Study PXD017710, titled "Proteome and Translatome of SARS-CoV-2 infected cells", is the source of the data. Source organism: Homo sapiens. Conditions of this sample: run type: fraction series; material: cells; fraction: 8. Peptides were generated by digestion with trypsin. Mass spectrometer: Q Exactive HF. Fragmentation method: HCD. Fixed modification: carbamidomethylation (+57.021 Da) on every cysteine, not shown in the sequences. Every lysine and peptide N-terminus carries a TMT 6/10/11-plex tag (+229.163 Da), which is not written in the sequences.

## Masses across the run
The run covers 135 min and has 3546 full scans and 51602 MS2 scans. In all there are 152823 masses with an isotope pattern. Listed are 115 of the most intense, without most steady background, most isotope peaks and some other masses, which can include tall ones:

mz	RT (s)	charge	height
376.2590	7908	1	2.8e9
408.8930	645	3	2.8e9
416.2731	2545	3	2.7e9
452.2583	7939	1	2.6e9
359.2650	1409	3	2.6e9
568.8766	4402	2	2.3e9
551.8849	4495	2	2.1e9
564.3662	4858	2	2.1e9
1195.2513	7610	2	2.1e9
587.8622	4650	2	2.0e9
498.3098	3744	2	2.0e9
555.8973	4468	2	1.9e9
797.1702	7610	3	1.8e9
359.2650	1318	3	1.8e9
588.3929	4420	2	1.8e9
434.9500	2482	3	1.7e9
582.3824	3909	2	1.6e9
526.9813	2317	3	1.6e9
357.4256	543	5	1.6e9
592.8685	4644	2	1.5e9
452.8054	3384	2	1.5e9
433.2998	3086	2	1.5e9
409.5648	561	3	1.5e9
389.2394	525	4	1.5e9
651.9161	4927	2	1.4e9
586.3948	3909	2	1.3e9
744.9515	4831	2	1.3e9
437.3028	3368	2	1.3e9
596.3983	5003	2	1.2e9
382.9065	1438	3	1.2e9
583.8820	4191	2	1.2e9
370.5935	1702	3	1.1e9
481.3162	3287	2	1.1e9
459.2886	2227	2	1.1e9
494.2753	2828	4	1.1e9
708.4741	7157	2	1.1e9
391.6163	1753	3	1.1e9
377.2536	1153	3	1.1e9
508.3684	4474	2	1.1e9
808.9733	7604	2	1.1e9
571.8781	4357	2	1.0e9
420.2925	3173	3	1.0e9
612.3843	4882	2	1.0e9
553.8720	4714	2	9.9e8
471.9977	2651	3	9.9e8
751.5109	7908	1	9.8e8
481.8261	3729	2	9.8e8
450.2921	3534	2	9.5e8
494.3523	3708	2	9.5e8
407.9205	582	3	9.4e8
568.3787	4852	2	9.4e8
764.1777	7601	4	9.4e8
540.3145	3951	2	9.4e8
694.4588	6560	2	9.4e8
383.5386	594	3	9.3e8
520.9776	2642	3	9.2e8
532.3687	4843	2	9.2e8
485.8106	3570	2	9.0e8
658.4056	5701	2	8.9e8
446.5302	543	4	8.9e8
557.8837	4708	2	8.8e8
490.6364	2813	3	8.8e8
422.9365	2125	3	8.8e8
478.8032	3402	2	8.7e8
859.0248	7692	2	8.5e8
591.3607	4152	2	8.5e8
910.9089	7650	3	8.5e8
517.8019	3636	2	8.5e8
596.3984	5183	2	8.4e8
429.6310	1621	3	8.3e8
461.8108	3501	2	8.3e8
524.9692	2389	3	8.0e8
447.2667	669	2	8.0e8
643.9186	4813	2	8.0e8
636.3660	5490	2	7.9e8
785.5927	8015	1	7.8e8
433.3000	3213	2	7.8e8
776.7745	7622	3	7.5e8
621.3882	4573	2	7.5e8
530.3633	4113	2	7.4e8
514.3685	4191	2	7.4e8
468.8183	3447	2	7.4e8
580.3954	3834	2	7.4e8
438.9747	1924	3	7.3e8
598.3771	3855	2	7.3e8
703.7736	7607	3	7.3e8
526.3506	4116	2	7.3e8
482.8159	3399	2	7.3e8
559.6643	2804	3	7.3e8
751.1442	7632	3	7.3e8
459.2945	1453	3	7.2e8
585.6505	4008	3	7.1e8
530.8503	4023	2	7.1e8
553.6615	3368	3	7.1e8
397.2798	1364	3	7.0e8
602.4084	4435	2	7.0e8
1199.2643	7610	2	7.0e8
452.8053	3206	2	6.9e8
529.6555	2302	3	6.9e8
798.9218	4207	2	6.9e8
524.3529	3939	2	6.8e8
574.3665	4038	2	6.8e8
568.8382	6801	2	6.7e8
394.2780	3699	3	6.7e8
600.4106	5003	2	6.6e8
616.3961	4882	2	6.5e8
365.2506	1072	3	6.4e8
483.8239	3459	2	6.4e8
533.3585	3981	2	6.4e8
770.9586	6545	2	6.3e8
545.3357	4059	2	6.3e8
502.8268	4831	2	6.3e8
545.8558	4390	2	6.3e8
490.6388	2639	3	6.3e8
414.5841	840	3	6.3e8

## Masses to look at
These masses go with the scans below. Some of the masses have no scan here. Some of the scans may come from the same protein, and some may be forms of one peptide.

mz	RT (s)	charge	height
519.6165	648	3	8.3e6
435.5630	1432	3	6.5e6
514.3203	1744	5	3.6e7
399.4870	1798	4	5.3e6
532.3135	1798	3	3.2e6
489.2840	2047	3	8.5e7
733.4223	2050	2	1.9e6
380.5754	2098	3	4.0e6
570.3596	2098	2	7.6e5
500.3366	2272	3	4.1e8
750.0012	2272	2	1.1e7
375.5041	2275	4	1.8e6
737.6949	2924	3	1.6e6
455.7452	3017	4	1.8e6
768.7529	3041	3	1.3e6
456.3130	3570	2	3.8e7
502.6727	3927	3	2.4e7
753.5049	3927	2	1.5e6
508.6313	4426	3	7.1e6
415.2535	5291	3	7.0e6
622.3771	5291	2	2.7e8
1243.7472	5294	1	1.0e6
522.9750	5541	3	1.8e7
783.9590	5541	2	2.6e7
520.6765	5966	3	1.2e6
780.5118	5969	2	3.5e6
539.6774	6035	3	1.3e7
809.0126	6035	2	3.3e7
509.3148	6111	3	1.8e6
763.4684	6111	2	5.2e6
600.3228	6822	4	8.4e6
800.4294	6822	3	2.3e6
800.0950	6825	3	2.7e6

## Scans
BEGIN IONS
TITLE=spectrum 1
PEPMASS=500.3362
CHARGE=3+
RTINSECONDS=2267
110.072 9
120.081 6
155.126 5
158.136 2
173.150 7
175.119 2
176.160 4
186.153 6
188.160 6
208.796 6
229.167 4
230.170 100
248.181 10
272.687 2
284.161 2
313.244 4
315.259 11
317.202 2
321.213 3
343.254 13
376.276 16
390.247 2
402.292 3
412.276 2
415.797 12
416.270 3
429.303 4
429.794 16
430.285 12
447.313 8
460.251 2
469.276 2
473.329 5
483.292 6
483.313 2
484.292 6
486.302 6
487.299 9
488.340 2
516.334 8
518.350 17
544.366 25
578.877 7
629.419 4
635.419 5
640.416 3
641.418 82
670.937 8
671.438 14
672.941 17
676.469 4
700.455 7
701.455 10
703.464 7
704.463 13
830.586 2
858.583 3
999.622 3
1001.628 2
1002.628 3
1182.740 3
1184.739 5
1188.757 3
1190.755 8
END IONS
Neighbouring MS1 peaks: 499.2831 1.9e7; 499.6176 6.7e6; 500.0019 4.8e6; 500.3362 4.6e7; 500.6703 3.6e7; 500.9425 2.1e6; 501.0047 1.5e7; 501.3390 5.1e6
Likeliest peptide: LSAKPPAK - 0.99
Protein: Non-histone chromosomal protein HMG-14 (HMGN1, P05114)
Ions assigned: 230.170 [intact tag] | 272.687 [y3++] | 315.259 [a1+] | 321.213 [y4++] | 343.254 [b1+] | 376.276 [y1+] | 402.292 [a2+] | 412.276 [b2-H2O+] | 429.303 [y2-H2O+] | 429.794 [b4++] | 430.285 [b2+] | 447.313 [y2+] | 473.329 [a3+] | 483.313 [b3-H2O+] | 516.334 [internal SAK] | 544.366 [y3+] | 578.877 [y7++] | 641.418 [y4+] | 830.586 [a4+] | 858.583 [b4+]

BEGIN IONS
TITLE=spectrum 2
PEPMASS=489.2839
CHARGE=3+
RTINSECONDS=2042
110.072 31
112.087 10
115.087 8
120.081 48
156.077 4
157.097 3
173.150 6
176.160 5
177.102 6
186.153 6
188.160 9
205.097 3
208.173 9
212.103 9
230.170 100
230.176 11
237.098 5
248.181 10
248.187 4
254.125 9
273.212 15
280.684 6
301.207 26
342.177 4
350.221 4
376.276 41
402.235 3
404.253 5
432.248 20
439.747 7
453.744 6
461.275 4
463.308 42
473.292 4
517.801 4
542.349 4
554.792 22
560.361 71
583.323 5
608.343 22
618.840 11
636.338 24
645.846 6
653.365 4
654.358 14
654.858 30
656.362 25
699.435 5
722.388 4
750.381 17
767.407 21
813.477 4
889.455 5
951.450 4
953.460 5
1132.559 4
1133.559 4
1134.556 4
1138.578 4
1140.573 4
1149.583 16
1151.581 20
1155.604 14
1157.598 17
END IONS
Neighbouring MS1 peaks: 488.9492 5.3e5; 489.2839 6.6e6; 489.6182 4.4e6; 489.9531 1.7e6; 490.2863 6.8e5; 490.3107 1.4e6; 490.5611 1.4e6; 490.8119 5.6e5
Likeliest peptide: AMGFNRPSK - 0.99
Protein: ATP-dependent RNA helicase DDX19A (DDX19A, Q9NUU7) (or a close relative)
Ions assigned: 112.087 [R-NH3 immonium] | 120.081 [F immonium] | 177.102 [internal GF-CO] | 205.097 [internal GF] | 230.170 [intact tag] | 273.212 [a1+] | 280.684 [y3++] | 301.207 [b1+] | 350.221 [y4-NH3++] | 376.276 [y1+] | 404.253 [a2+] | 432.248 [b2+] | 453.744 [b6++] | 461.275 [a3+] | 463.308 [y2+] | 517.801 [y7++] | 542.349 [y3-H2O+] | 560.361 [y3+] | 583.323 [y8++] | 608.343 [a4+] | 636.338 [b4+] | 699.435 [y4-NH3+] | 722.388 [a5+] | 750.381 [b5+] | 813.477 [y5-NH3+] | 889.455 [b6-NH3+]

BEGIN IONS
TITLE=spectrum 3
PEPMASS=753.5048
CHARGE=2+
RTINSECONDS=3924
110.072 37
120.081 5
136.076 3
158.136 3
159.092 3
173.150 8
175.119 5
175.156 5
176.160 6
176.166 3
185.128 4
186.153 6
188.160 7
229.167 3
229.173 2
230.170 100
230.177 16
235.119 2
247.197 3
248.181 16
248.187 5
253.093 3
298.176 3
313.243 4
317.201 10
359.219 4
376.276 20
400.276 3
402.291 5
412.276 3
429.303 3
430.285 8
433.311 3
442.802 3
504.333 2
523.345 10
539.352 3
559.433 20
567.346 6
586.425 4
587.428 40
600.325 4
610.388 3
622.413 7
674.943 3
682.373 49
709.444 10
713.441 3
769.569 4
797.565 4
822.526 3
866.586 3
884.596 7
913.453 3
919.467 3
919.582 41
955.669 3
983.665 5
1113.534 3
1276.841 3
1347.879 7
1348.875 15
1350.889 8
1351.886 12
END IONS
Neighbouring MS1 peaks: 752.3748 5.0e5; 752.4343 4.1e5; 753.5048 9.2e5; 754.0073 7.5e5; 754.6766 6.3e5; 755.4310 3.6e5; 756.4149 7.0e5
Likeliest peptide: KPLSVFK - 0.99
Protein: Motile sperm domain-containing protein 2 (MOSPD2, Q8NHP6)
Ions assigned: 120.081 [F immonium] | 230.170 [intact tag] | 298.176 [internal PLS] | 376.276 [y1+] | 442.802 [b4++] | 523.345 [y2+] | 559.433 [a1+] | 587.428 [b1+] | 622.413 [y3+] | 709.444 [y4+] | 769.569 [a3+] | 797.565 [b3+] | 822.526 [y5+] | 866.586 [b4-H2O+] | 884.596 [b4+] | 919.582 [y6+] | 955.669 [a5+] | 983.665 [b5+]

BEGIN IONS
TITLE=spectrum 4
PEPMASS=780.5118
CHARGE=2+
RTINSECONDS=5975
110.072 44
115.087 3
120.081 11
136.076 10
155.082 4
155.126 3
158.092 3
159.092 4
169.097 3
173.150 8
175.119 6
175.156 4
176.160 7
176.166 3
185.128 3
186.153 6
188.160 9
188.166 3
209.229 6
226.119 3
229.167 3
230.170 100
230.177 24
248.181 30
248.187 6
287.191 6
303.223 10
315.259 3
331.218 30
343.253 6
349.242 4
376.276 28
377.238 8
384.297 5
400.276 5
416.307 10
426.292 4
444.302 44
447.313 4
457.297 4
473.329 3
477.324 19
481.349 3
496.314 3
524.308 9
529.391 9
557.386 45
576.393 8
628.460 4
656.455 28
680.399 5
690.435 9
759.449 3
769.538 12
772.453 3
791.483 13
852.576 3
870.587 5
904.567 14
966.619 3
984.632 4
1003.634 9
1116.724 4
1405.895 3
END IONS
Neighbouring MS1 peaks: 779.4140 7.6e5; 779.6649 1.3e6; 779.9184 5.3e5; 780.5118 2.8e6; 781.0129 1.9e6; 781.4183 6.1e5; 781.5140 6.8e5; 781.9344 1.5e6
Likeliest peptide: TLIVLTNVTK - 0.99
Protein: Motile sperm domain-containing protein 2 (MOSPD2, Q8NHP6)
Ions assigned: 230.170 [intact tag] | 303.223 [a1+] | 331.218 [b1+] | 376.276 [y1+] | 416.307 [a2+] | 426.292 [b2-H2O+] | 444.302 [b2+] | 477.324 [y2+] | 529.391 [a3+] | 557.386 [b3+] | 576.393 [y3+] | 628.460 [a4+] | 656.455 [b4+] | 690.435 [y4+] | 769.538 [b5+] | 791.483 [y5+] | 852.576 [b6-H2O+] | 870.587 [b6+] | 904.567 [y6+] | 966.619 [b7-H2O+] | 984.632 [b7+] | 1003.634 [y7+] | 1116.724 [y8+]

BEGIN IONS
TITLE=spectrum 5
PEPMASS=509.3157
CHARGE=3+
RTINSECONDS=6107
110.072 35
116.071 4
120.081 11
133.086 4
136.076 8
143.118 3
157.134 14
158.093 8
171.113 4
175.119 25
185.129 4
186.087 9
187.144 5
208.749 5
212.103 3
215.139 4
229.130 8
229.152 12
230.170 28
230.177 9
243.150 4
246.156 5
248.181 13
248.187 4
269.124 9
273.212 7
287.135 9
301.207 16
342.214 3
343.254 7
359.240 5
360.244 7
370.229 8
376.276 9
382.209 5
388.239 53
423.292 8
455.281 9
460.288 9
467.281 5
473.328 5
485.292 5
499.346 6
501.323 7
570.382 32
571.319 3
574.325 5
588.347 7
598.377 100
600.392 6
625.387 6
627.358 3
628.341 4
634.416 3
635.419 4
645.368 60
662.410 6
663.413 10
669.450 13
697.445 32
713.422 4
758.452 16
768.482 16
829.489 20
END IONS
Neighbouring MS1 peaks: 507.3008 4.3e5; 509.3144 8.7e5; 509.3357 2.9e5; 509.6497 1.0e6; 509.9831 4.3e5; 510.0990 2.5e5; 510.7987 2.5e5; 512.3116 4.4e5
Likeliest peptide: ASPLVAIGQTLAR - 0.99
Protein: Ribosome biogenesis protein SLX9 homolog (SLX9, Q9NSI2)
Ions assigned: 143.118 [internal VA-CO] | 157.134 [internal AI-CO] | 158.093 [y1-NH3+] | 171.113 [internal VA] | 175.119 [y1+] | 185.129 [internal AI] | 186.087 [internal GQ] | 187.144 [internal TL-CO] | 215.139 [internal TL] | 229.130 [y2-NH3+] | 230.170 [intact tag] | 246.156 [y2+] | 269.124 [internal GQT-H2O] | 273.212 [a1+] | 287.135 [internal GQT] | 301.207 [b1+] | 342.214 [y3-NH3+] | 359.240 [y3+] | 360.244 [a2+] | 370.229 [b2-H2O+] | 388.239 [b2+] | 460.288 [y4+] | 467.281 [b3-H2O+] | 485.292 [b3+] | 570.382 [a4+] | 571.319 [y5-NH3+] | 588.347 [y5+] | 598.377 [b4+] | 627.358 [y6-H2O+] | 628.341 [y6-NH3+] | 645.368 [y6+] | 669.450 [a5+] | 697.445 [b5+] | 758.452 [y7+] | 768.482 [b6+] | 829.489 [y8+]

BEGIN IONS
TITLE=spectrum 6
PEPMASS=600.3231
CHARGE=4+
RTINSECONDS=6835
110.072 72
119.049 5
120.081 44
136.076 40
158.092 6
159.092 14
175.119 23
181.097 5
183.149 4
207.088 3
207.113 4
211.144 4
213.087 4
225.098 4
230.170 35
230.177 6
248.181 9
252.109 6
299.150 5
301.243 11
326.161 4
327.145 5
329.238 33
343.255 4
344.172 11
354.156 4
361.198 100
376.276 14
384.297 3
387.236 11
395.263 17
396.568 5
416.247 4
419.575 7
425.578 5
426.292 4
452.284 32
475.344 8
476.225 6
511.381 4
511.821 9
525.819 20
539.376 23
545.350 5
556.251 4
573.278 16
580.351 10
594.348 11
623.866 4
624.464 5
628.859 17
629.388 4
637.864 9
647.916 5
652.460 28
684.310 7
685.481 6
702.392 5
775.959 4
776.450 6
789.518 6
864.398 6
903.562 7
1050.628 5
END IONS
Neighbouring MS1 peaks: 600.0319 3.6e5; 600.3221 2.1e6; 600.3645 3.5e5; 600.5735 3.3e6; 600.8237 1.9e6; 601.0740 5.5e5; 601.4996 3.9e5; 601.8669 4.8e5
Likeliest peptide: VPLLHNFHSFLYQPDWR - 0.99
Protein: Squalene synthase (FDFT1, P37268)
Ions assigned: 110.072 [H immonium] | 120.081 [F immonium] | 136.076 [Y immonium] | 158.092 [y1-NH3+] | 159.092 [W immonium] | 175.119 [y1+] | 183.149 [internal PL-CO] | 207.088 [internal HS-H2O] | 211.144 [internal PL] | 213.087 [internal PD] | 225.098 [internal HS] | 230.170 [intact tag] | 252.109 [internal HN] | 301.243 [a1+] | 329.238 [b1+] | 344.172 [y2-NH3+] | 361.198 [y2+] | 395.263 [b5++] | 396.568 [b8+++] | 425.578 [b9+++] | 426.292 [b2+] | 452.284 [b6++] | 476.225 [y3+] | 511.381 [a3+] | 525.819 [b7++] | 539.376 [b3+] | 556.251 [y4-NH3+] | 573.278 [y4+] | 594.348 [b8++] | 624.464 [a4+] | 628.859 [b9-H2O++] | 637.864 [b9++] | 652.460 [b4+] | 684.310 [y5-NH3+] | 702.392 [b10-H2O++] | 789.518 [b5+] | 864.398 [y6+] | 903.562 [b6+] | 1050.628 [b7+]

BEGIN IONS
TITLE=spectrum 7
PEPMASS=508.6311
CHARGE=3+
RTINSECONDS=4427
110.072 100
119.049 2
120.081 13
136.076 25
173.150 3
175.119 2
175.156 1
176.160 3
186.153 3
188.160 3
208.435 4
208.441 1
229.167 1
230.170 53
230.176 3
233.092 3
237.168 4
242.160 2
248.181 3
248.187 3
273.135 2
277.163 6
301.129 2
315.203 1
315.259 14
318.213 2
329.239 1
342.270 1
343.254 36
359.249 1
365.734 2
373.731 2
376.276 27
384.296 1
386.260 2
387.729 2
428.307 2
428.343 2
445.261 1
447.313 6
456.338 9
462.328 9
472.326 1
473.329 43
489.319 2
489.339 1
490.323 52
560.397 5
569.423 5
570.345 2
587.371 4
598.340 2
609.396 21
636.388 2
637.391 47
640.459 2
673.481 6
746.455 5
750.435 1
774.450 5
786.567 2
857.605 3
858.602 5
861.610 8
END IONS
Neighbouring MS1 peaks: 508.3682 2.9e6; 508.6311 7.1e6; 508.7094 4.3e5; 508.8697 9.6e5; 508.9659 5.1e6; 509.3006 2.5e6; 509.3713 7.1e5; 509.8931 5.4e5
Likeliest peptide: LFFHYNPK - 0.99
Protein: Insulin receptor (INSR, P06213)
Ions assigned: 110.072 [H immonium] | 120.081 [F immonium] | 136.076 [Y immonium] | 230.170 [intact tag] | 237.168 [y2++] | 273.135 [internal HY-CO] | 301.129 [internal HY] | 315.259 [a1+] | 343.254 [b1+] | 359.249 [y1-NH3+] | 376.276 [y1+] | 387.729 [b4++] | 462.328 [a2+] | 473.329 [y2+] | 490.323 [b2+] | 570.345 [y3-NH3+] | 587.371 [y3+] | 609.396 [a3+] | 637.391 [b3+] | 746.455 [a4+] | 750.435 [y4+] | 774.450 [b4+]

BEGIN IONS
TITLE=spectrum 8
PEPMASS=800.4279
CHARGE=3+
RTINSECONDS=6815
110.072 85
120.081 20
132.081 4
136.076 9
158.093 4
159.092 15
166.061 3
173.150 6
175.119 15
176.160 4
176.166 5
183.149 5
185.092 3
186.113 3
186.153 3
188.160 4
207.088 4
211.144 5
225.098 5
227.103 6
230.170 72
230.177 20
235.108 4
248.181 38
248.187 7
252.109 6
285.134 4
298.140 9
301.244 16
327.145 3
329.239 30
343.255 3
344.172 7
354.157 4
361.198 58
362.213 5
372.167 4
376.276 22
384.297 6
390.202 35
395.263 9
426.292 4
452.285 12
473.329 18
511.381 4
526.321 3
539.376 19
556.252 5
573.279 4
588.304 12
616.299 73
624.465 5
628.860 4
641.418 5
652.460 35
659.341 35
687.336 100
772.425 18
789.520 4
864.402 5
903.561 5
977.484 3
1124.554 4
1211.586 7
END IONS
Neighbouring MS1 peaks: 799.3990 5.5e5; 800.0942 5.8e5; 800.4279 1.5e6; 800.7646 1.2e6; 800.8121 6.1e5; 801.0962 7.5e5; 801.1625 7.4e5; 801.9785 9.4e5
Likeliest peptide: VPLLHNFHSFLYQPDWR with an M+1 precursor - 0.99
Protein: Squalene synthase (FDFT1, P37268)
Ions assigned: 110.072 [H immonium] | 120.081 [F immonium] | 136.076 [Y immonium] | 158.093 [y1-NH3+] | 159.092 [W immonium] | 175.119 [y1+] | 183.149 [internal PL-CO] | 207.088 [internal HS-H2O] | 211.144 [internal PL] | 225.098 [internal HS] | 230.170 [intact tag] | 235.108 [internal SF] | 252.109 [internal HN] | 285.134 [internal FH] | 301.244 [a1+] | 329.239 [b1+] | 344.172 [y2-NH3+] | 354.157 [internal FHS-H2O] | 361.198 [y2+] | 372.167 [internal FHS] | 395.263 [b5++] | 426.292 [b2+] | 452.285 [b6++] | 511.381 [a3+] | 539.376 [b3+] | 556.252 [y4-NH3+] | 573.279 [y4+] | 624.465 [a4+] | 628.860 [b9-H2O++] | 652.460 [b4+] | 789.520 [b5+] | 864.402 [y6+] | 903.561 [b6+] | 977.484 [y7+] | 1124.554 [y8+] | 1211.586 [y9+]

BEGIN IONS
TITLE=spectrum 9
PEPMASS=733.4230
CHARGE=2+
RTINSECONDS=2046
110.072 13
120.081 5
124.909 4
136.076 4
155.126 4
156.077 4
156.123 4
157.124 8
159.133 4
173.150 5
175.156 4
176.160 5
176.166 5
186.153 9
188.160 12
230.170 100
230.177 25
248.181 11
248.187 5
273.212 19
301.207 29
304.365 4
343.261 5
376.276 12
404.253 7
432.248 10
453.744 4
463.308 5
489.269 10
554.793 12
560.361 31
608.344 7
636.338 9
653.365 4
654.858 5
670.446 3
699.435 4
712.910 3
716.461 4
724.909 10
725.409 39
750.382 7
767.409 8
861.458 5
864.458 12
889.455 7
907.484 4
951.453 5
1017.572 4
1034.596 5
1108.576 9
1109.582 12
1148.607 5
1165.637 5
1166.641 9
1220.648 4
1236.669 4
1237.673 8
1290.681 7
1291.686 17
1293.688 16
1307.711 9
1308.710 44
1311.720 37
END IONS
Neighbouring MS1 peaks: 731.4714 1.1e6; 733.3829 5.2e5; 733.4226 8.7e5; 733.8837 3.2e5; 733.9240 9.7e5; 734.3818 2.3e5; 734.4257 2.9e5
Same neutral mass as scan 2, in a different charge state and at about the same time. The peaks in common include that scan's b1+, b2+, b4+, b5+, b6++, y1+, y2+ and y3+.
Likeliest peptide: AMGFNRPSK - 0.99
Protein: ATP-dependent RNA helicase DDX19A (DDX19A, Q9NUU7) (or a close relative)
Ions assigned: 120.081 [F immonium] | 230.170 [intact tag] | 273.212 [a1+] | 301.207 [b1+] | 376.276 [y1+] | 404.253 [a2+] | 432.248 [b2+] | 453.744 [b6++] | 463.308 [y2+] | 489.269 [b3+] | 560.361 [y3+] | 608.344 [a4+] | 636.338 [b4+] | 699.435 [y4-NH3+] | 716.461 [y4+] | 724.909 [prec-NH3++] | 750.382 [b5+] | 889.455 [b6-NH3+] | 1017.572 [y7-NH3+] | 1034.596 [y7+] | 1148.607 [y8-NH3+] | 1165.637 [y8+]

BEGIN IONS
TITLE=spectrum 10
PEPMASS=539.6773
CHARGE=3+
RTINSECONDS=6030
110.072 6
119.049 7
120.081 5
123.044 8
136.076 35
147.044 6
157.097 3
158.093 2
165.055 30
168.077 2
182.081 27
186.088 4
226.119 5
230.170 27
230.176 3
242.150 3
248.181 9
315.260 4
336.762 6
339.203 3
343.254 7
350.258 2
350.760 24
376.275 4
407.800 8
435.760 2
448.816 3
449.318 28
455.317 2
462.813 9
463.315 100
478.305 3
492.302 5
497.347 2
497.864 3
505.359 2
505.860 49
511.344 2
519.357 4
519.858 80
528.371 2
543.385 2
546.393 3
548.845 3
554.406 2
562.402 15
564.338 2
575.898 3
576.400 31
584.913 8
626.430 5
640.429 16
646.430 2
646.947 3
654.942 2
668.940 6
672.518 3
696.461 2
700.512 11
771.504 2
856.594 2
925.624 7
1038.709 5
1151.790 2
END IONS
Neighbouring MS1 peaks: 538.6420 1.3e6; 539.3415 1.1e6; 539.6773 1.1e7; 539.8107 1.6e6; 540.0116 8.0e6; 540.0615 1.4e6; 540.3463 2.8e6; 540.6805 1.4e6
Likeliest peptide: LKPQLLQGVY - 0.99
Protein: ATP-dependent RNA helicase DDX19A (DDX19A, Q9NUU7) (or a close relative)
Ions assigned: 136.076 [Y immonium] | 157.097 [internal GV] | 158.093 [internal QG-CO] | 182.081 [y1+] | 186.088 [internal QG] | 226.119 [internal PQ] | 230.170 [intact tag] | 242.150 [internal QL] | 315.260 [a1+] | 339.203 [internal PQL] | 343.254 [b1+] | 350.760 [b2++] | 455.317 [internal KP] | 463.315 [b4++] | 511.344 [b5-NH3++] | 519.858 [b5++] | 576.400 [b6++] | 640.429 [b7++] | 668.940 [b8++] | 672.518 [a2+] | 696.461 [internal KPQL] | 700.512 [b2+] | 925.624 [b4+] | 1038.709 [b5+] | 1151.790 [b6+]

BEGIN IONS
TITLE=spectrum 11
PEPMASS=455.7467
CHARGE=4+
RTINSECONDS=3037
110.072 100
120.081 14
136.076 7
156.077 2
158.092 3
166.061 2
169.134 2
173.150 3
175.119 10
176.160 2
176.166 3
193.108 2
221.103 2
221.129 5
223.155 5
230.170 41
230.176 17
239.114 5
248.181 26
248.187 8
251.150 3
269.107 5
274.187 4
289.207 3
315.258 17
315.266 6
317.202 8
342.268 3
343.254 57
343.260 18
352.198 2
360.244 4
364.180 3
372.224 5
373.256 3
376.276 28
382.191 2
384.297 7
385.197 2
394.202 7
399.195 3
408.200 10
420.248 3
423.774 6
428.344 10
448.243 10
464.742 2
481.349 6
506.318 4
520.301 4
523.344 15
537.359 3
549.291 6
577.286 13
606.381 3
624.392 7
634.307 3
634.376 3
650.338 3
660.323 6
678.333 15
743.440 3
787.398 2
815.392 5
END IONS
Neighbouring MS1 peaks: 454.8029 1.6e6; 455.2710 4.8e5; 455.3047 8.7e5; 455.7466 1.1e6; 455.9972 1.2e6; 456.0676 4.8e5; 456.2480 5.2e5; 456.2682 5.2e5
Likeliest peptide: SMETHIMHTFK - 0.99
Protein: Riboflavin kinase (RFK, Q969G6)
Ions assigned: 110.072 [H immonium] | 120.081 [F immonium] | 221.103 [internal TH-H2O] | 223.155 [internal HI-CO] | 230.170 [intact tag] | 239.114 [internal TH] | 251.150 [internal HI] | 269.107 [internal MH] | 289.207 [a1+] | 317.202 [b1+] | 352.198 [internal THI] | 372.224 [y4-H2O++] | 376.276 [y1+] | 382.191 [internal HIM] | 399.195 [b5-H2O++] | 408.200 [b5++] | 420.248 [a2+] | 448.243 [b2+] | 464.742 [b6++] | 506.318 [y2-NH3+] | 523.344 [y2+] | 549.291 [a3+] | 577.286 [b3+] | 606.381 [y3-H2O+] | 624.392 [y3+] | 650.338 [a4+] | 660.323 [b4-H2O+] | 678.333 [b4+] | 743.440 [y4-H2O+] | 787.398 [a5+] | 815.392 [b5+]

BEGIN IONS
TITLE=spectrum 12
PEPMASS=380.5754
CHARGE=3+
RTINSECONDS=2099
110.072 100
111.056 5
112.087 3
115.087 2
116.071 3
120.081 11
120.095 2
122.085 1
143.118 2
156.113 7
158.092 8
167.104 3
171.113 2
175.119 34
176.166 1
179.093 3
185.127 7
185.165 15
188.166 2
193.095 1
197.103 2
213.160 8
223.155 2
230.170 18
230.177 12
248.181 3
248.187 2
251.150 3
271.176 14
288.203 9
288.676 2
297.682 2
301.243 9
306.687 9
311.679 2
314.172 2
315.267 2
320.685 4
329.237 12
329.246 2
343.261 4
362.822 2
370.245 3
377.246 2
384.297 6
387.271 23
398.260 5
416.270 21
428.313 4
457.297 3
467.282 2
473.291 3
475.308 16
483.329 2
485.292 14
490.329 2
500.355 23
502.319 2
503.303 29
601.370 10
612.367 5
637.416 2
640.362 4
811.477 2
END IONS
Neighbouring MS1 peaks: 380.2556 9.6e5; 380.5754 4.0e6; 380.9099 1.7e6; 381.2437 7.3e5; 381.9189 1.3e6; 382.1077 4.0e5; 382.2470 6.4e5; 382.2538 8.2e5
Likeliest peptide: VSSHLVLR - 0.99
Protein: Protein TANC1 (TANC1, Q9C0D5)
Ions assigned: 110.072 [H immonium] | 112.087 [R-NH3 immonium] | 158.092 [y1-NH3+] | 175.119 [y1+] | 185.165 [internal LV-CO] | 213.160 [internal LV] | 223.155 [internal HL-CO] | 230.170 [intact tag] | 251.150 [internal HL] | 271.176 [y2-NH3+] | 288.203 [y2+] | 301.243 [a1+] | 311.679 [b4-H2O++] | 320.685 [b4++] | 329.237 [b1+] | 370.245 [y3-NH3+] | 387.271 [y3+] | 398.260 [b2-H2O+] | 416.270 [b2+] | 475.308 [a3+] | 483.329 [y4-NH3+] | 485.292 [b3-H2O+] | 500.355 [y4+] | 503.303 [b3+] | 612.367 [a4+] | 637.416 [y5+] | 640.362 [b4+] | 811.477 [y7+]

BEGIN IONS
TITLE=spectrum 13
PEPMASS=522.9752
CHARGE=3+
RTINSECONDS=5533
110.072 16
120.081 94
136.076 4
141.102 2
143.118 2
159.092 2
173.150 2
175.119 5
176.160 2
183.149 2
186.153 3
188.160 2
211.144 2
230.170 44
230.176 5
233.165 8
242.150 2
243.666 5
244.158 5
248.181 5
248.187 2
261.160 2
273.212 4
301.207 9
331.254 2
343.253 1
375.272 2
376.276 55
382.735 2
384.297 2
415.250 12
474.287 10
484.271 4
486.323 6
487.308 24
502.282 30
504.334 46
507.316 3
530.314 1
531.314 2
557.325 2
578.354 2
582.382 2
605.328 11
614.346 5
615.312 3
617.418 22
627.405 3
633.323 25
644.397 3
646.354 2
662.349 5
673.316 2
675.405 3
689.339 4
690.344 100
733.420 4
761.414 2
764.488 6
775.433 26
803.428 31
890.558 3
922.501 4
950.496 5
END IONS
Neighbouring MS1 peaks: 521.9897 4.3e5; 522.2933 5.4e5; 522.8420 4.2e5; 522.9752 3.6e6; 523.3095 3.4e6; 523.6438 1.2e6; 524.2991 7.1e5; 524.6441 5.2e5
Likeliest peptide: ANSMGLFLQK - 0.99
Protein: Squalene synthase (FDFT1, P37268)
Ions assigned: 120.081 [F immonium] | 230.170 [intact tag] | 233.165 [internal LF-CO] | 242.150 [internal LQ] | 244.158 [y2-NH3++] | 261.160 [internal LF] | 273.212 [a1+] | 301.207 [b1+] | 376.276 [y1+] | 415.250 [b2+] | 474.287 [a3+] | 484.271 [b3-H2O+] | 486.323 [y2-H2O+] | 487.308 [y2-NH3+] | 502.282 [b3+] | 504.334 [y2+] | 605.328 [a4+] | 615.312 [b4-H2O+] | 617.418 [y3+] | 633.323 [b4+] | 662.349 [a5+] | 673.316 [b5-NH3+] | 690.344 [b5+] | 764.488 [y4+] | 775.433 [a6+] | 803.428 [b6+] | 922.501 [a7+] | 950.496 [b7+]

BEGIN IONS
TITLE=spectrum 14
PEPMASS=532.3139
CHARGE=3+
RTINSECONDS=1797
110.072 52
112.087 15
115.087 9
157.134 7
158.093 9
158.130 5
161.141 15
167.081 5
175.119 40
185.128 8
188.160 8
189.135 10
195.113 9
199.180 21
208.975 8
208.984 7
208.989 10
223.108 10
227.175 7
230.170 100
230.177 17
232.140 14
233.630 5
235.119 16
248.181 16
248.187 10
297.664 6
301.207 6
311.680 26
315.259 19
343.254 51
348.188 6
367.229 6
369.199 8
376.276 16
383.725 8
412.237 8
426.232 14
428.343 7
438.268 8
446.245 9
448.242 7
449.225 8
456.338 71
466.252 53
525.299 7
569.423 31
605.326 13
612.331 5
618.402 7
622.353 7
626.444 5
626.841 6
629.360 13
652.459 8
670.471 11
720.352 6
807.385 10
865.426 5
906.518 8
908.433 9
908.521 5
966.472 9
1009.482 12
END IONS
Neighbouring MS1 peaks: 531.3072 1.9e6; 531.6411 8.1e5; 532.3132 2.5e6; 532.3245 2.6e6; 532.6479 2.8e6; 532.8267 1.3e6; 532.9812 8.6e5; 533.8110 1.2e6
Likeliest peptide: ILITTSDRPHGR - 0.99
Protein: Ribosome production factor 1 (RPF1, Q9H9Y2)
Ions assigned: 110.072 [H immonium] | 112.087 [R-NH3 immonium] | 158.093 [y1-NH3+] | 175.119 [y1+] | 199.180 [internal LI-CO] | 227.175 [internal LI] | 230.170 [intact tag] | 232.140 [y2+] | 233.630 [y4++] | 235.119 [internal PH] | 311.680 [y5++] | 315.259 [a1+] | 343.254 [b1+] | 369.199 [y3+] | 428.343 [a2+] | 448.242 [y4-H2O+] | 449.225 [y4-NH3+] | 456.338 [b2+] | 466.252 [y4+] | 569.423 [b3+] | 605.326 [y5-NH3+] | 622.353 [y5+] | 626.841 [y11++] | 652.459 [b4-H2O+] | 670.471 [b4+] | 720.352 [y6-NH3+] | 807.385 [y7-NH3+] | 908.433 [y8-NH3+] | 1009.482 [y9-NH3+]

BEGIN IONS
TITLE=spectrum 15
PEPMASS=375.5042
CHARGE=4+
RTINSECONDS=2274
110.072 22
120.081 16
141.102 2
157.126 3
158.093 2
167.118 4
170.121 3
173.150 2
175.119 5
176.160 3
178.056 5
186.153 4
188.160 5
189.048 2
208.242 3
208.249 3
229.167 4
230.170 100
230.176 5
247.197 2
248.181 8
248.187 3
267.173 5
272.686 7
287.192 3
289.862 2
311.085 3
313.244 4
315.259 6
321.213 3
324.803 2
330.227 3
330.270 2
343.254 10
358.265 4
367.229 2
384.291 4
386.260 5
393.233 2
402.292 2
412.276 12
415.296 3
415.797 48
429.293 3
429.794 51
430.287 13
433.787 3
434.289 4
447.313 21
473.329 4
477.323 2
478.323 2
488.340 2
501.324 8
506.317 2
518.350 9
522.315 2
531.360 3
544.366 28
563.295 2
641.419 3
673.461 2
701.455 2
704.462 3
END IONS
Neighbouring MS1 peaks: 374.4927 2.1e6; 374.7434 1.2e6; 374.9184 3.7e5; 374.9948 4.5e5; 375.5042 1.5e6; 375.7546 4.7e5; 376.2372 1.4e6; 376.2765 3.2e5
The same neutral mass as scan 1, at another charge and at about the same time. Shared peaks include that scan's b1+, b2+, b4++, y2+, y3+, y3++, y4+ and y4++.
Likeliest peptide: LSAKPPAK - 0.99
Protein: Non-histone chromosomal protein HMG-14 (HMGN1, P05114)
Ions assigned: 230.170 [intact tag] | 272.686 [y3++] | 315.259 [a1+] | 321.213 [y4++] | 343.254 [b1+] | 358.265 [y1-H2O+] | 402.292 [a2+] | 412.276 [b2-H2O+] | 429.794 [b4++] | 430.287 [b2+] | 447.313 [y2+] | 473.329 [a3+] | 478.323 [b5++] | 501.324 [b3+] | 544.366 [y3+] | 641.419 [y4+]

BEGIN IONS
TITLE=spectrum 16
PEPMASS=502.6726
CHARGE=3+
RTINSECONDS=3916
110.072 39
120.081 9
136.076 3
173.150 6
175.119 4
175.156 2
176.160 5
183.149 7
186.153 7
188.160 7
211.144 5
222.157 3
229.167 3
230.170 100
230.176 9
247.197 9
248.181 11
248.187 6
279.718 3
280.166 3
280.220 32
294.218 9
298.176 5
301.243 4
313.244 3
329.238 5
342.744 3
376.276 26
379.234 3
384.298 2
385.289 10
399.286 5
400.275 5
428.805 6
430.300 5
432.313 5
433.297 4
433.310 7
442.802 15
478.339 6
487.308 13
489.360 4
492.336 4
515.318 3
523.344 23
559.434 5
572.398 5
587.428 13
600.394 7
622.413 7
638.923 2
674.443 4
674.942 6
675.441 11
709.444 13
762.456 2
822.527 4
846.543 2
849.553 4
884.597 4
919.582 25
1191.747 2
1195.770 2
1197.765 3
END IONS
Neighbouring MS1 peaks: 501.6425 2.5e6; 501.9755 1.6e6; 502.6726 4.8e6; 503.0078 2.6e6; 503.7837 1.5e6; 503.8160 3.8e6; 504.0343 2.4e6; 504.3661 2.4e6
The same neutral mass as scan 3, in a different charge state and at about the same time. The peaks in common include scan 3's b4+, b4++, y1+, y2+, y3+, y4+, y5+ and y6+.
Likeliest peptide: KPLSVFK - 0.99
Protein: Motile sperm domain-containing protein 2 (MOSPD2, Q8NHP6)
Ions assigned: 120.081 [F immonium] | 230.170 [intact tag] | 280.166 [internal PLS-H2O] | 294.218 [b1++] | 298.176 [internal PLS] | 342.744 [b2++] | 376.276 [y1+] | 399.286 [b3++] | 442.802 [b4++] | 492.336 [b5++] | 523.344 [y2+] | 559.434 [a1+] | 587.428 [b1+] | 622.413 [y3+] | 709.444 [y4+] | 822.527 [y5+] | 884.597 [b4+] | 919.582 [y6+]

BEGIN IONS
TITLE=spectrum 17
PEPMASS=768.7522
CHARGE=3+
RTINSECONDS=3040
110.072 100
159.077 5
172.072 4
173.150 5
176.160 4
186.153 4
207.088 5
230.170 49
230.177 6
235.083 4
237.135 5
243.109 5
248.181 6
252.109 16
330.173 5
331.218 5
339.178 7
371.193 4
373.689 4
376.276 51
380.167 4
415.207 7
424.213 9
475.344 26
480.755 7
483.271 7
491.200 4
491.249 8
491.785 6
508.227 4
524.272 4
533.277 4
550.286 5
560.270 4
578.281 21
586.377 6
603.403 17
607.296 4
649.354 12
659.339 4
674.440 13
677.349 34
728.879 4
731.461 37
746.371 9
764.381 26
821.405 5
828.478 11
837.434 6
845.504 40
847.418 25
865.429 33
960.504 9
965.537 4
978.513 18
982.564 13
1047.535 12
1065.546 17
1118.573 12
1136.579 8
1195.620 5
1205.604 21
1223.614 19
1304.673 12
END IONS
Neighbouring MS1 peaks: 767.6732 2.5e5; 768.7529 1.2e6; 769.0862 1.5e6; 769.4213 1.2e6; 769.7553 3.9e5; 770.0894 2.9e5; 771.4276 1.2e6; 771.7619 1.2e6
Likeliest peptide: TCSVSTLSASVHNGAQVK - 0.99
Protein: Protein TANC1 (TANC1, Q9C0D5)
Ions assigned: 110.072 [H immonium] | 159.077 [internal SA] | 172.072 [internal NG] | 230.170 [intact tag] | 237.135 [internal VH] | 243.109 [internal NGA] | 252.109 [internal HN] | 331.218 [b1+] | 376.276 [y1+] | 380.167 [internal HNGA] | 475.344 [y2+] | 483.271 [y7-NH3++] | 491.249 [b2+] | 491.785 [y7++] | 550.286 [a3+] | 560.270 [b3-H2O+] | 578.281 [b3+] | 586.377 [y3-NH3+] | 603.403 [y3+] | 649.354 [a4+] | 659.339 [b4-H2O+] | 674.440 [y4+] | 677.349 [b4+] | 731.461 [y5+] | 746.371 [b5-H2O+] | 764.381 [b5+] | 828.478 [y6-NH3+] | 837.434 [a6+] | 845.504 [y6+] | 847.418 [b6-H2O+] | 865.429 [b6+] | 960.504 [b7-H2O+] | 965.537 [y7-NH3+] | 978.513 [b7+] | 982.564 [y7+] | 1047.535 [b8-H2O+] | 1065.546 [b8+] | 1118.573 [b9-H2O+] | 1136.579 [b9+] | 1195.620 [a10+] | 1205.604 [b10-H2O+] | 1223.614 [b10+] | 1304.673 [b11-H2O+]

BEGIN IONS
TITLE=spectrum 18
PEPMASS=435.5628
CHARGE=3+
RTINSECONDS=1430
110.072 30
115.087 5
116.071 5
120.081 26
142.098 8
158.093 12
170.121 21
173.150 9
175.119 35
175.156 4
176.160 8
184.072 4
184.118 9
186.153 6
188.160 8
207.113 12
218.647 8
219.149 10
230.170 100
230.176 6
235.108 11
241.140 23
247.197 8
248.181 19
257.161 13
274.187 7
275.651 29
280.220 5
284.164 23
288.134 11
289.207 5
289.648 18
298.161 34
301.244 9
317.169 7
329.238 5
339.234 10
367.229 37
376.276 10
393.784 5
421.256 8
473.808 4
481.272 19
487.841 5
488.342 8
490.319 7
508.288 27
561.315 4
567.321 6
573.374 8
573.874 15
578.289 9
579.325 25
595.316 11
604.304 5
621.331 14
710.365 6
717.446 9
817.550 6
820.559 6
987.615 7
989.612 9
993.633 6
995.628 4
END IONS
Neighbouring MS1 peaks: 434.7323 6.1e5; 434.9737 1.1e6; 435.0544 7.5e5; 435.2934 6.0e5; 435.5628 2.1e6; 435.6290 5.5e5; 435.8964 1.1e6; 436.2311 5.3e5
Likeliest peptide: HNNMASFVR - 0.99
Protein: Heat shock factor protein 1 (HSF1, Q00613) (or a close relative)
Ions assigned: 110.072 [H immonium] | 120.081 [F immonium] | 158.093 [y1-NH3+] | 175.119 [y1+] | 184.118 [b1++] | 207.113 [internal SF-CO] | 230.170 [intact tag] | 235.108 [internal SF] | 241.140 [b2++] | 257.161 [y2-NH3+] | 274.187 [y2+] | 289.648 [b3-NH3++] | 298.161 [b3++] | 339.234 [a1+] | 367.229 [b1+] | 421.256 [y3+] | 481.272 [b2+] | 508.288 [y4+] | 561.315 [y5-H2O+] | 567.321 [a3+] | 578.289 [b3-NH3+] | 579.325 [y5+] | 595.316 [b3+] | 710.365 [y6+]

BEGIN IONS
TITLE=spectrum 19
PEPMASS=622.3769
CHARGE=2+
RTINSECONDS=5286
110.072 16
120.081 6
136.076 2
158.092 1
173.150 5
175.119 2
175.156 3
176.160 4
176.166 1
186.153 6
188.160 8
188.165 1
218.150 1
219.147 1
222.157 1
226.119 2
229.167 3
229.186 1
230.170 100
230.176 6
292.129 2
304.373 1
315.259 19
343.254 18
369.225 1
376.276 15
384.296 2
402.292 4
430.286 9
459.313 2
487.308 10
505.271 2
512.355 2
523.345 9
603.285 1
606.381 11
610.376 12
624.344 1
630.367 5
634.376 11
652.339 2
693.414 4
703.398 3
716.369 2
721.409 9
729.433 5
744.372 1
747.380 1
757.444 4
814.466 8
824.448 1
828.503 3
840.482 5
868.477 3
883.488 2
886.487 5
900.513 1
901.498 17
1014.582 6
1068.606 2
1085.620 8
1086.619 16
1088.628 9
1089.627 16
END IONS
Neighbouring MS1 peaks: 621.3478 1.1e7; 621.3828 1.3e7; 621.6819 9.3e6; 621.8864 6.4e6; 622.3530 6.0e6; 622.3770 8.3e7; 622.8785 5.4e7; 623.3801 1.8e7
Likeliest peptide: LSGFSFK - 0.99
Protein: Myristoylated alanine-rich C-kinase substrate (MARCKS, P29966)
Ions assigned: 120.081 [F immonium] | 230.170 [intact tag] | 292.129 [internal SGF] | 315.259 [a1+] | 343.254 [b1+] | 376.276 [y1+] | 402.292 [a2+] | 430.286 [b2+] | 459.313 [a3+] | 487.308 [b3+] | 523.345 [y2+] | 606.381 [a4+] | 610.376 [y3+] | 634.376 [b4+] | 693.414 [a5+] | 703.398 [b5-H2O+] | 721.409 [b5+] | 757.444 [y4+] | 814.466 [y5+] | 840.482 [a6+] | 868.477 [b6+] | 883.488 [y6-H2O+] | 901.498 [y6+]

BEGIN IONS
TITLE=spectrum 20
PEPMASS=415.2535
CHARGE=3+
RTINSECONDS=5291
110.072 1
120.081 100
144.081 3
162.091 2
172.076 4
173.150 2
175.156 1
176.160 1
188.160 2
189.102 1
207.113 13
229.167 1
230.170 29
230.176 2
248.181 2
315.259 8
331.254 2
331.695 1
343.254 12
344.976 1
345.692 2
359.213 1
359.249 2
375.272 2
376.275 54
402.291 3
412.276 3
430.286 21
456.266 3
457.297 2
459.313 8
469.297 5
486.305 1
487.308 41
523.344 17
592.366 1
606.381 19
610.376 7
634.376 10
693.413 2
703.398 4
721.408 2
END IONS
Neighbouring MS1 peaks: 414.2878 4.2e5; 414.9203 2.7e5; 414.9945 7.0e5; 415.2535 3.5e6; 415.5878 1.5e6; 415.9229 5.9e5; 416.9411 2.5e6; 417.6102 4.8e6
Same neutral mass as scan 19, in a different charge state and at about the same time. Recurring here: scan 19's b1+, b2+, b3+, b4+, b5+, y1+, y2+ and y3+.
Likeliest peptide: LSGFSFK - 0.99
Protein: Myristoylated alanine-rich C-kinase substrate (MARCKS, P29966)
Ions assigned: 120.081 [F immonium] | 230.170 [intact tag] | 315.259 [a1+] | 343.254 [b1+] | 359.249 [y1-NH3+] | 376.275 [y1+] | 402.291 [a2+] | 412.276 [b2-H2O+] | 430.286 [b2+] | 459.313 [a3+] | 469.297 [b3-H2O+] | 487.308 [b3+] | 523.344 [y2+] | 592.366 [y3-H2O+] | 606.381 [a4+] | 610.376 [y3+] | 634.376 [b4+] | 693.413 [a5+] | 703.398 [b5-H2O+] | 721.408 [b5+]

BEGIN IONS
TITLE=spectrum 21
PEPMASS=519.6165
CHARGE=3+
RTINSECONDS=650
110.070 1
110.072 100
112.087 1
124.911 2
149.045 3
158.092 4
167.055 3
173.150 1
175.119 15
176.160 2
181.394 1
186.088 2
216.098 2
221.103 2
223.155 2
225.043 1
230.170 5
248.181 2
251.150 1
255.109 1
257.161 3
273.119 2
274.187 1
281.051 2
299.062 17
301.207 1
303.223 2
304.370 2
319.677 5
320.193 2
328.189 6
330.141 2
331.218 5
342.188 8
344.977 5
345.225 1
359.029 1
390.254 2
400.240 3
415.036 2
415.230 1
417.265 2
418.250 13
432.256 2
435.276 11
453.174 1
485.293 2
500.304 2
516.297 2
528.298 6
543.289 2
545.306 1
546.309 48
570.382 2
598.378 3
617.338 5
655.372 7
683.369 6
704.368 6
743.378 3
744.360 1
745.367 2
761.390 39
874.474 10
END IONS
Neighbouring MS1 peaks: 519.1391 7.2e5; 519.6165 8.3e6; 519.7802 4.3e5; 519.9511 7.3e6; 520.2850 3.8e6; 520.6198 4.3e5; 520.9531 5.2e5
Likeliest peptide: TSQHLGSGQSAVR - 0.99
Protein: Protein TANC1 (TANC1, Q9C0D5)
Ions assigned: 110.072 [H immonium] | 112.087 [R-NH3 immonium] | 158.092 [y1-NH3+] | 175.119 [y1+] | 186.088 [internal GQ] | 216.098 [internal SQ] | 223.155 [internal HL-CO] | 230.170 [intact tag] | 251.150 [internal HL] | 255.109 [internal SGQ-H2O] | 257.161 [y2-NH3+] | 273.119 [internal SGQ] | 274.187 [y2+] | 303.223 [a1+] | 330.141 [internal GSGQ] | 331.218 [b1+] | 342.188 [b4++] | 345.225 [y3+] | 390.254 [a2+] | 400.240 [b2-H2O+] | 415.230 [y4-NH3+] | 418.250 [b2+] | 432.256 [y4+] | 528.298 [b3-H2O+] | 543.289 [y5-NH3+] | 546.309 [b3+] | 617.338 [y6+] | 655.372 [a4+] | 683.369 [b4+] | 704.368 [y7+] | 743.378 [y8-H2O+] | 744.360 [y8-NH3+] | 761.390 [y8+] | 874.474 [y9+]

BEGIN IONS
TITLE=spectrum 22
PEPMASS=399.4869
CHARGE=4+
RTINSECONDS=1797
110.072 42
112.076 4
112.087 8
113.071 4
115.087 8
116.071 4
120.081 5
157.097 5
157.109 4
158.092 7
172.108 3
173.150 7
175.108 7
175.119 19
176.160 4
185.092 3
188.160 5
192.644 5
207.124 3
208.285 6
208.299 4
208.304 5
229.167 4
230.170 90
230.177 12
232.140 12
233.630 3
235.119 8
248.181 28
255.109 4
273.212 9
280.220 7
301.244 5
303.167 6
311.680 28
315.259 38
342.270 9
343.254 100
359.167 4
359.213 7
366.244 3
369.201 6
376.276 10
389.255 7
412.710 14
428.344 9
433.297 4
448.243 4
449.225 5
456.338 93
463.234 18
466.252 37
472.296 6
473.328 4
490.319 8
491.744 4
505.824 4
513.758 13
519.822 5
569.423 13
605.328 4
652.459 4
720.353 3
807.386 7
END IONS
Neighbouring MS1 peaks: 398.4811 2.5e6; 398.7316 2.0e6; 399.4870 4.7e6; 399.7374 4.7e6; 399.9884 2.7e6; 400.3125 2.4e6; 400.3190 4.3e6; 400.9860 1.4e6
The same neutral mass as scan 14, in a different charge state and at about the same time. Shared peaks include that scan's b2+, b3+, y1+, y2+, y3+, y4+, y4++ and y5++.
Likeliest peptide: ILITTSDRPHGR - 0.99
Protein: Ribosome production factor 1 (RPF1, Q9H9Y2)
Ions assigned: 110.072 [H immonium] | 112.087 [R-NH3 immonium] | 157.109 [y1-H2O+] | 158.092 [y1-NH3+] | 175.119 [y1+] | 207.124 [internal PH-CO] | 230.170 [intact tag] | 232.140 [y2+] | 233.630 [y4++] | 235.119 [internal PH] | 303.167 [y5-NH3++] | 311.680 [y5++] | 315.259 [a1+] | 343.254 [b1+] | 359.167 [internal SDR] | 369.201 [y3+] | 412.710 [y7++] | 428.344 [a2+] | 448.243 [y4-H2O+] | 449.225 [y4-NH3+] | 456.338 [b2+] | 463.234 [y8++] | 466.252 [y4+] | 513.758 [y9++] | 569.423 [b3+] | 605.328 [y5-NH3+] | 652.459 [b4-H2O+] | 720.353 [y6-NH3+] | 807.386 [y7-NH3+]

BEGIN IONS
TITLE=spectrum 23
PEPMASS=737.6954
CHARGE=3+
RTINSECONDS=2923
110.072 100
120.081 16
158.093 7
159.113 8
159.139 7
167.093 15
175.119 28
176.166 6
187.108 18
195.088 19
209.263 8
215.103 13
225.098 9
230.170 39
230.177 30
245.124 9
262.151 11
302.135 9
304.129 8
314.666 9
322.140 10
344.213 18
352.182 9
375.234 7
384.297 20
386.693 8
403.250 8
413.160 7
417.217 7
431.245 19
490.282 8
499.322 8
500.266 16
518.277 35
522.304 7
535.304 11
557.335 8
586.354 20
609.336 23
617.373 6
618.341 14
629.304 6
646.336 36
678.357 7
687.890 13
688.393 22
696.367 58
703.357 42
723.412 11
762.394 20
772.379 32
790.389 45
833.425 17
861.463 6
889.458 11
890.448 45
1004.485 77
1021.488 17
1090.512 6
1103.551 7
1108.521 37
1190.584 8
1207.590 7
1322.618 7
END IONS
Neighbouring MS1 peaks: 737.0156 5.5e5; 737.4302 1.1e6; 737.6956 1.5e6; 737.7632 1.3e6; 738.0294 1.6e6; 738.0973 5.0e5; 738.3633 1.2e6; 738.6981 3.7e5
Likeliest peptide: NSSQGSVDVSMGHSSFISR - 0.99
Protein: Forkhead box protein K2 (FOXK2, Q01167)
Ions assigned: 110.072 [H immonium] | 120.081 [F immonium] | 158.093 [y1-NH3+] | 159.113 [internal SV-CO] | 167.093 [internal GH-CO] | 175.119 [y1+] | 187.108 [internal SV] | 195.088 [internal GH] | 215.103 [internal VD] | 225.098 [internal HS] | 230.170 [intact tag] | 245.124 [y2-NH3+] | 262.151 [y2+] | 302.135 [internal SVD] | 304.129 [internal SSF-H2O] | 322.140 [internal SSF] | 344.213 [b1+] | 375.234 [y3+] | 403.250 [a2+] | 413.160 [internal SMGH] | 417.217 [y7++] | 431.245 [b2+] | 490.282 [a3+] | 500.266 [b3-H2O+] | 518.277 [b3+] | 522.304 [y4+] | 609.336 [y5+] | 618.341 [a4+] | 629.304 [b4-NH3+] | 646.336 [b4+] | 678.357 [y6-H2O+] | 696.367 [y6+] | 703.357 [b5+] | 762.394 [a6+] | 772.379 [b6-H2O+] | 790.389 [b6+] | 833.425 [y7+] | 861.463 [a7+] | 889.458 [b7+] | 890.448 [y8+] | 1004.485 [b8+] | 1021.488 [y9+] | 1090.512 [y10-H2O+] | 1103.551 [b9+] | 1108.521 [y10+] | 1190.584 [b10+] | 1207.590 [y11+] | 1322.618 [y12+]

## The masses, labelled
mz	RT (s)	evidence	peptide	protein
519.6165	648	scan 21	TSQHLGSGQSAVR	TANC1
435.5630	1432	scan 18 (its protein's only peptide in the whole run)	HNNMASFVR	HSF1 (or a close relative) (rests on one peptide)
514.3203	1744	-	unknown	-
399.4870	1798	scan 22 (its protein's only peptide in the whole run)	ILITTSDRPHGR	RPF1 (rests on one peptide)
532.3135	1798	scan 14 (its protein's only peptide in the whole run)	ILITTSDRPHGR	RPF1 (rests on one peptide)
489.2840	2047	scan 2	AMGFNRPSK	DDX19A (or a close relative)
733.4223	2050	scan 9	AMGFNRPSK	DDX19A (or a close relative)
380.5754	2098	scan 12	VSSHLVLR	TANC1
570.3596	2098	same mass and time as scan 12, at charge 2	VSSHLVLR	TANC1
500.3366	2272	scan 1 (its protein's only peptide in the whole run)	LSAKPPAK	HMGN1 (rests on one peptide)
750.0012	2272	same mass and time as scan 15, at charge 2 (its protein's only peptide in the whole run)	LSAKPPAK	HMGN1 (rests on one peptide)
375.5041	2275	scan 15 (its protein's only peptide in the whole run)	LSAKPPAK	HMGN1 (rests on one peptide)
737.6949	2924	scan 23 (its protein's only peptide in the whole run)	NSSQGSVDVSMGHSSFISR	FOXK2 (rests on one peptide)
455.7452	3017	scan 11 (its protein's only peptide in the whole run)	SMETHIMHTFK	RFK (rests on one peptide)
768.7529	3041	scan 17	TCSVSTLSASVHNGAQVK	TANC1
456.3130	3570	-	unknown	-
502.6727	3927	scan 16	KPLSVFK	MOSPD2
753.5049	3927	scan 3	KPLSVFK	MOSPD2
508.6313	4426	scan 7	LFFHYNPK	INSR
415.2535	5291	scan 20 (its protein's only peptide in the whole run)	LSGFSFK	MARCKS (rests on one peptide)
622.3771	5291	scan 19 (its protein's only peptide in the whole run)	LSGFSFK	MARCKS (rests on one peptide)
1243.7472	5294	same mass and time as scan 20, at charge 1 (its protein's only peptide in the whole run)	LSGFSFK	MARCKS (rests on one peptide)
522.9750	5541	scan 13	ANSMGLFLQK	FDFT1
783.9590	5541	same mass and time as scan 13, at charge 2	ANSMGLFLQK	FDFT1
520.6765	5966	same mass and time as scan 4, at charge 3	TLIVLTNVTK	MOSPD2
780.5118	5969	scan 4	TLIVLTNVTK	MOSPD2
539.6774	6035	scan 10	LKPQLLQGVY	DDX19A (or a close relative)
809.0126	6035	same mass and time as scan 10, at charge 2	LKPQLLQGVY	DDX19A (or a close relative)
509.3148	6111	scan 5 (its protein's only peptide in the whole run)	ASPLVAIGQTLAR	SLX9 (rests on one peptide)
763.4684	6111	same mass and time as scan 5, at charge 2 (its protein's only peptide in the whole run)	ASPLVAIGQTLAR	SLX9 (rests on one peptide)
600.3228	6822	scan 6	VPLLHNFHSFLYQPDWR	FDFT1
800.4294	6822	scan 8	VPLLHNFHSFLYQPDWR with an M+1 precursor	FDFT1
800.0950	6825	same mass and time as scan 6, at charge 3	VPLLHNFHSFLYQPDWR	FDFT1

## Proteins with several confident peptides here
- Scans 2, 9 and 10: 2 peptides of ATP-dependent RNA helicase DDX19A (DDX19A, Q9NUU7). These scans cover residues 98-116 of its 478 residues. Each could also come from a close relative.
- Scans 3, 4 and 16: 2 peptides of Motile sperm domain-containing protein 2 (MOSPD2, Q8NHP6). These scans cover residues 318-324 and 348-357 of its 518 residues.
- Scans 6, 8 and 13: 2 peptides of Squalene synthase (FDFT1, P37268). These scans cover residues 94-110 and 204-213 of its 417 residues.
- Scans 12, 17 and 21: 3 peptides of Protein TANC1 (TANC1, Q9C0D5). These scans cover residues 692-699, 1536-1548 and 1784-1801 of its 1861 residues.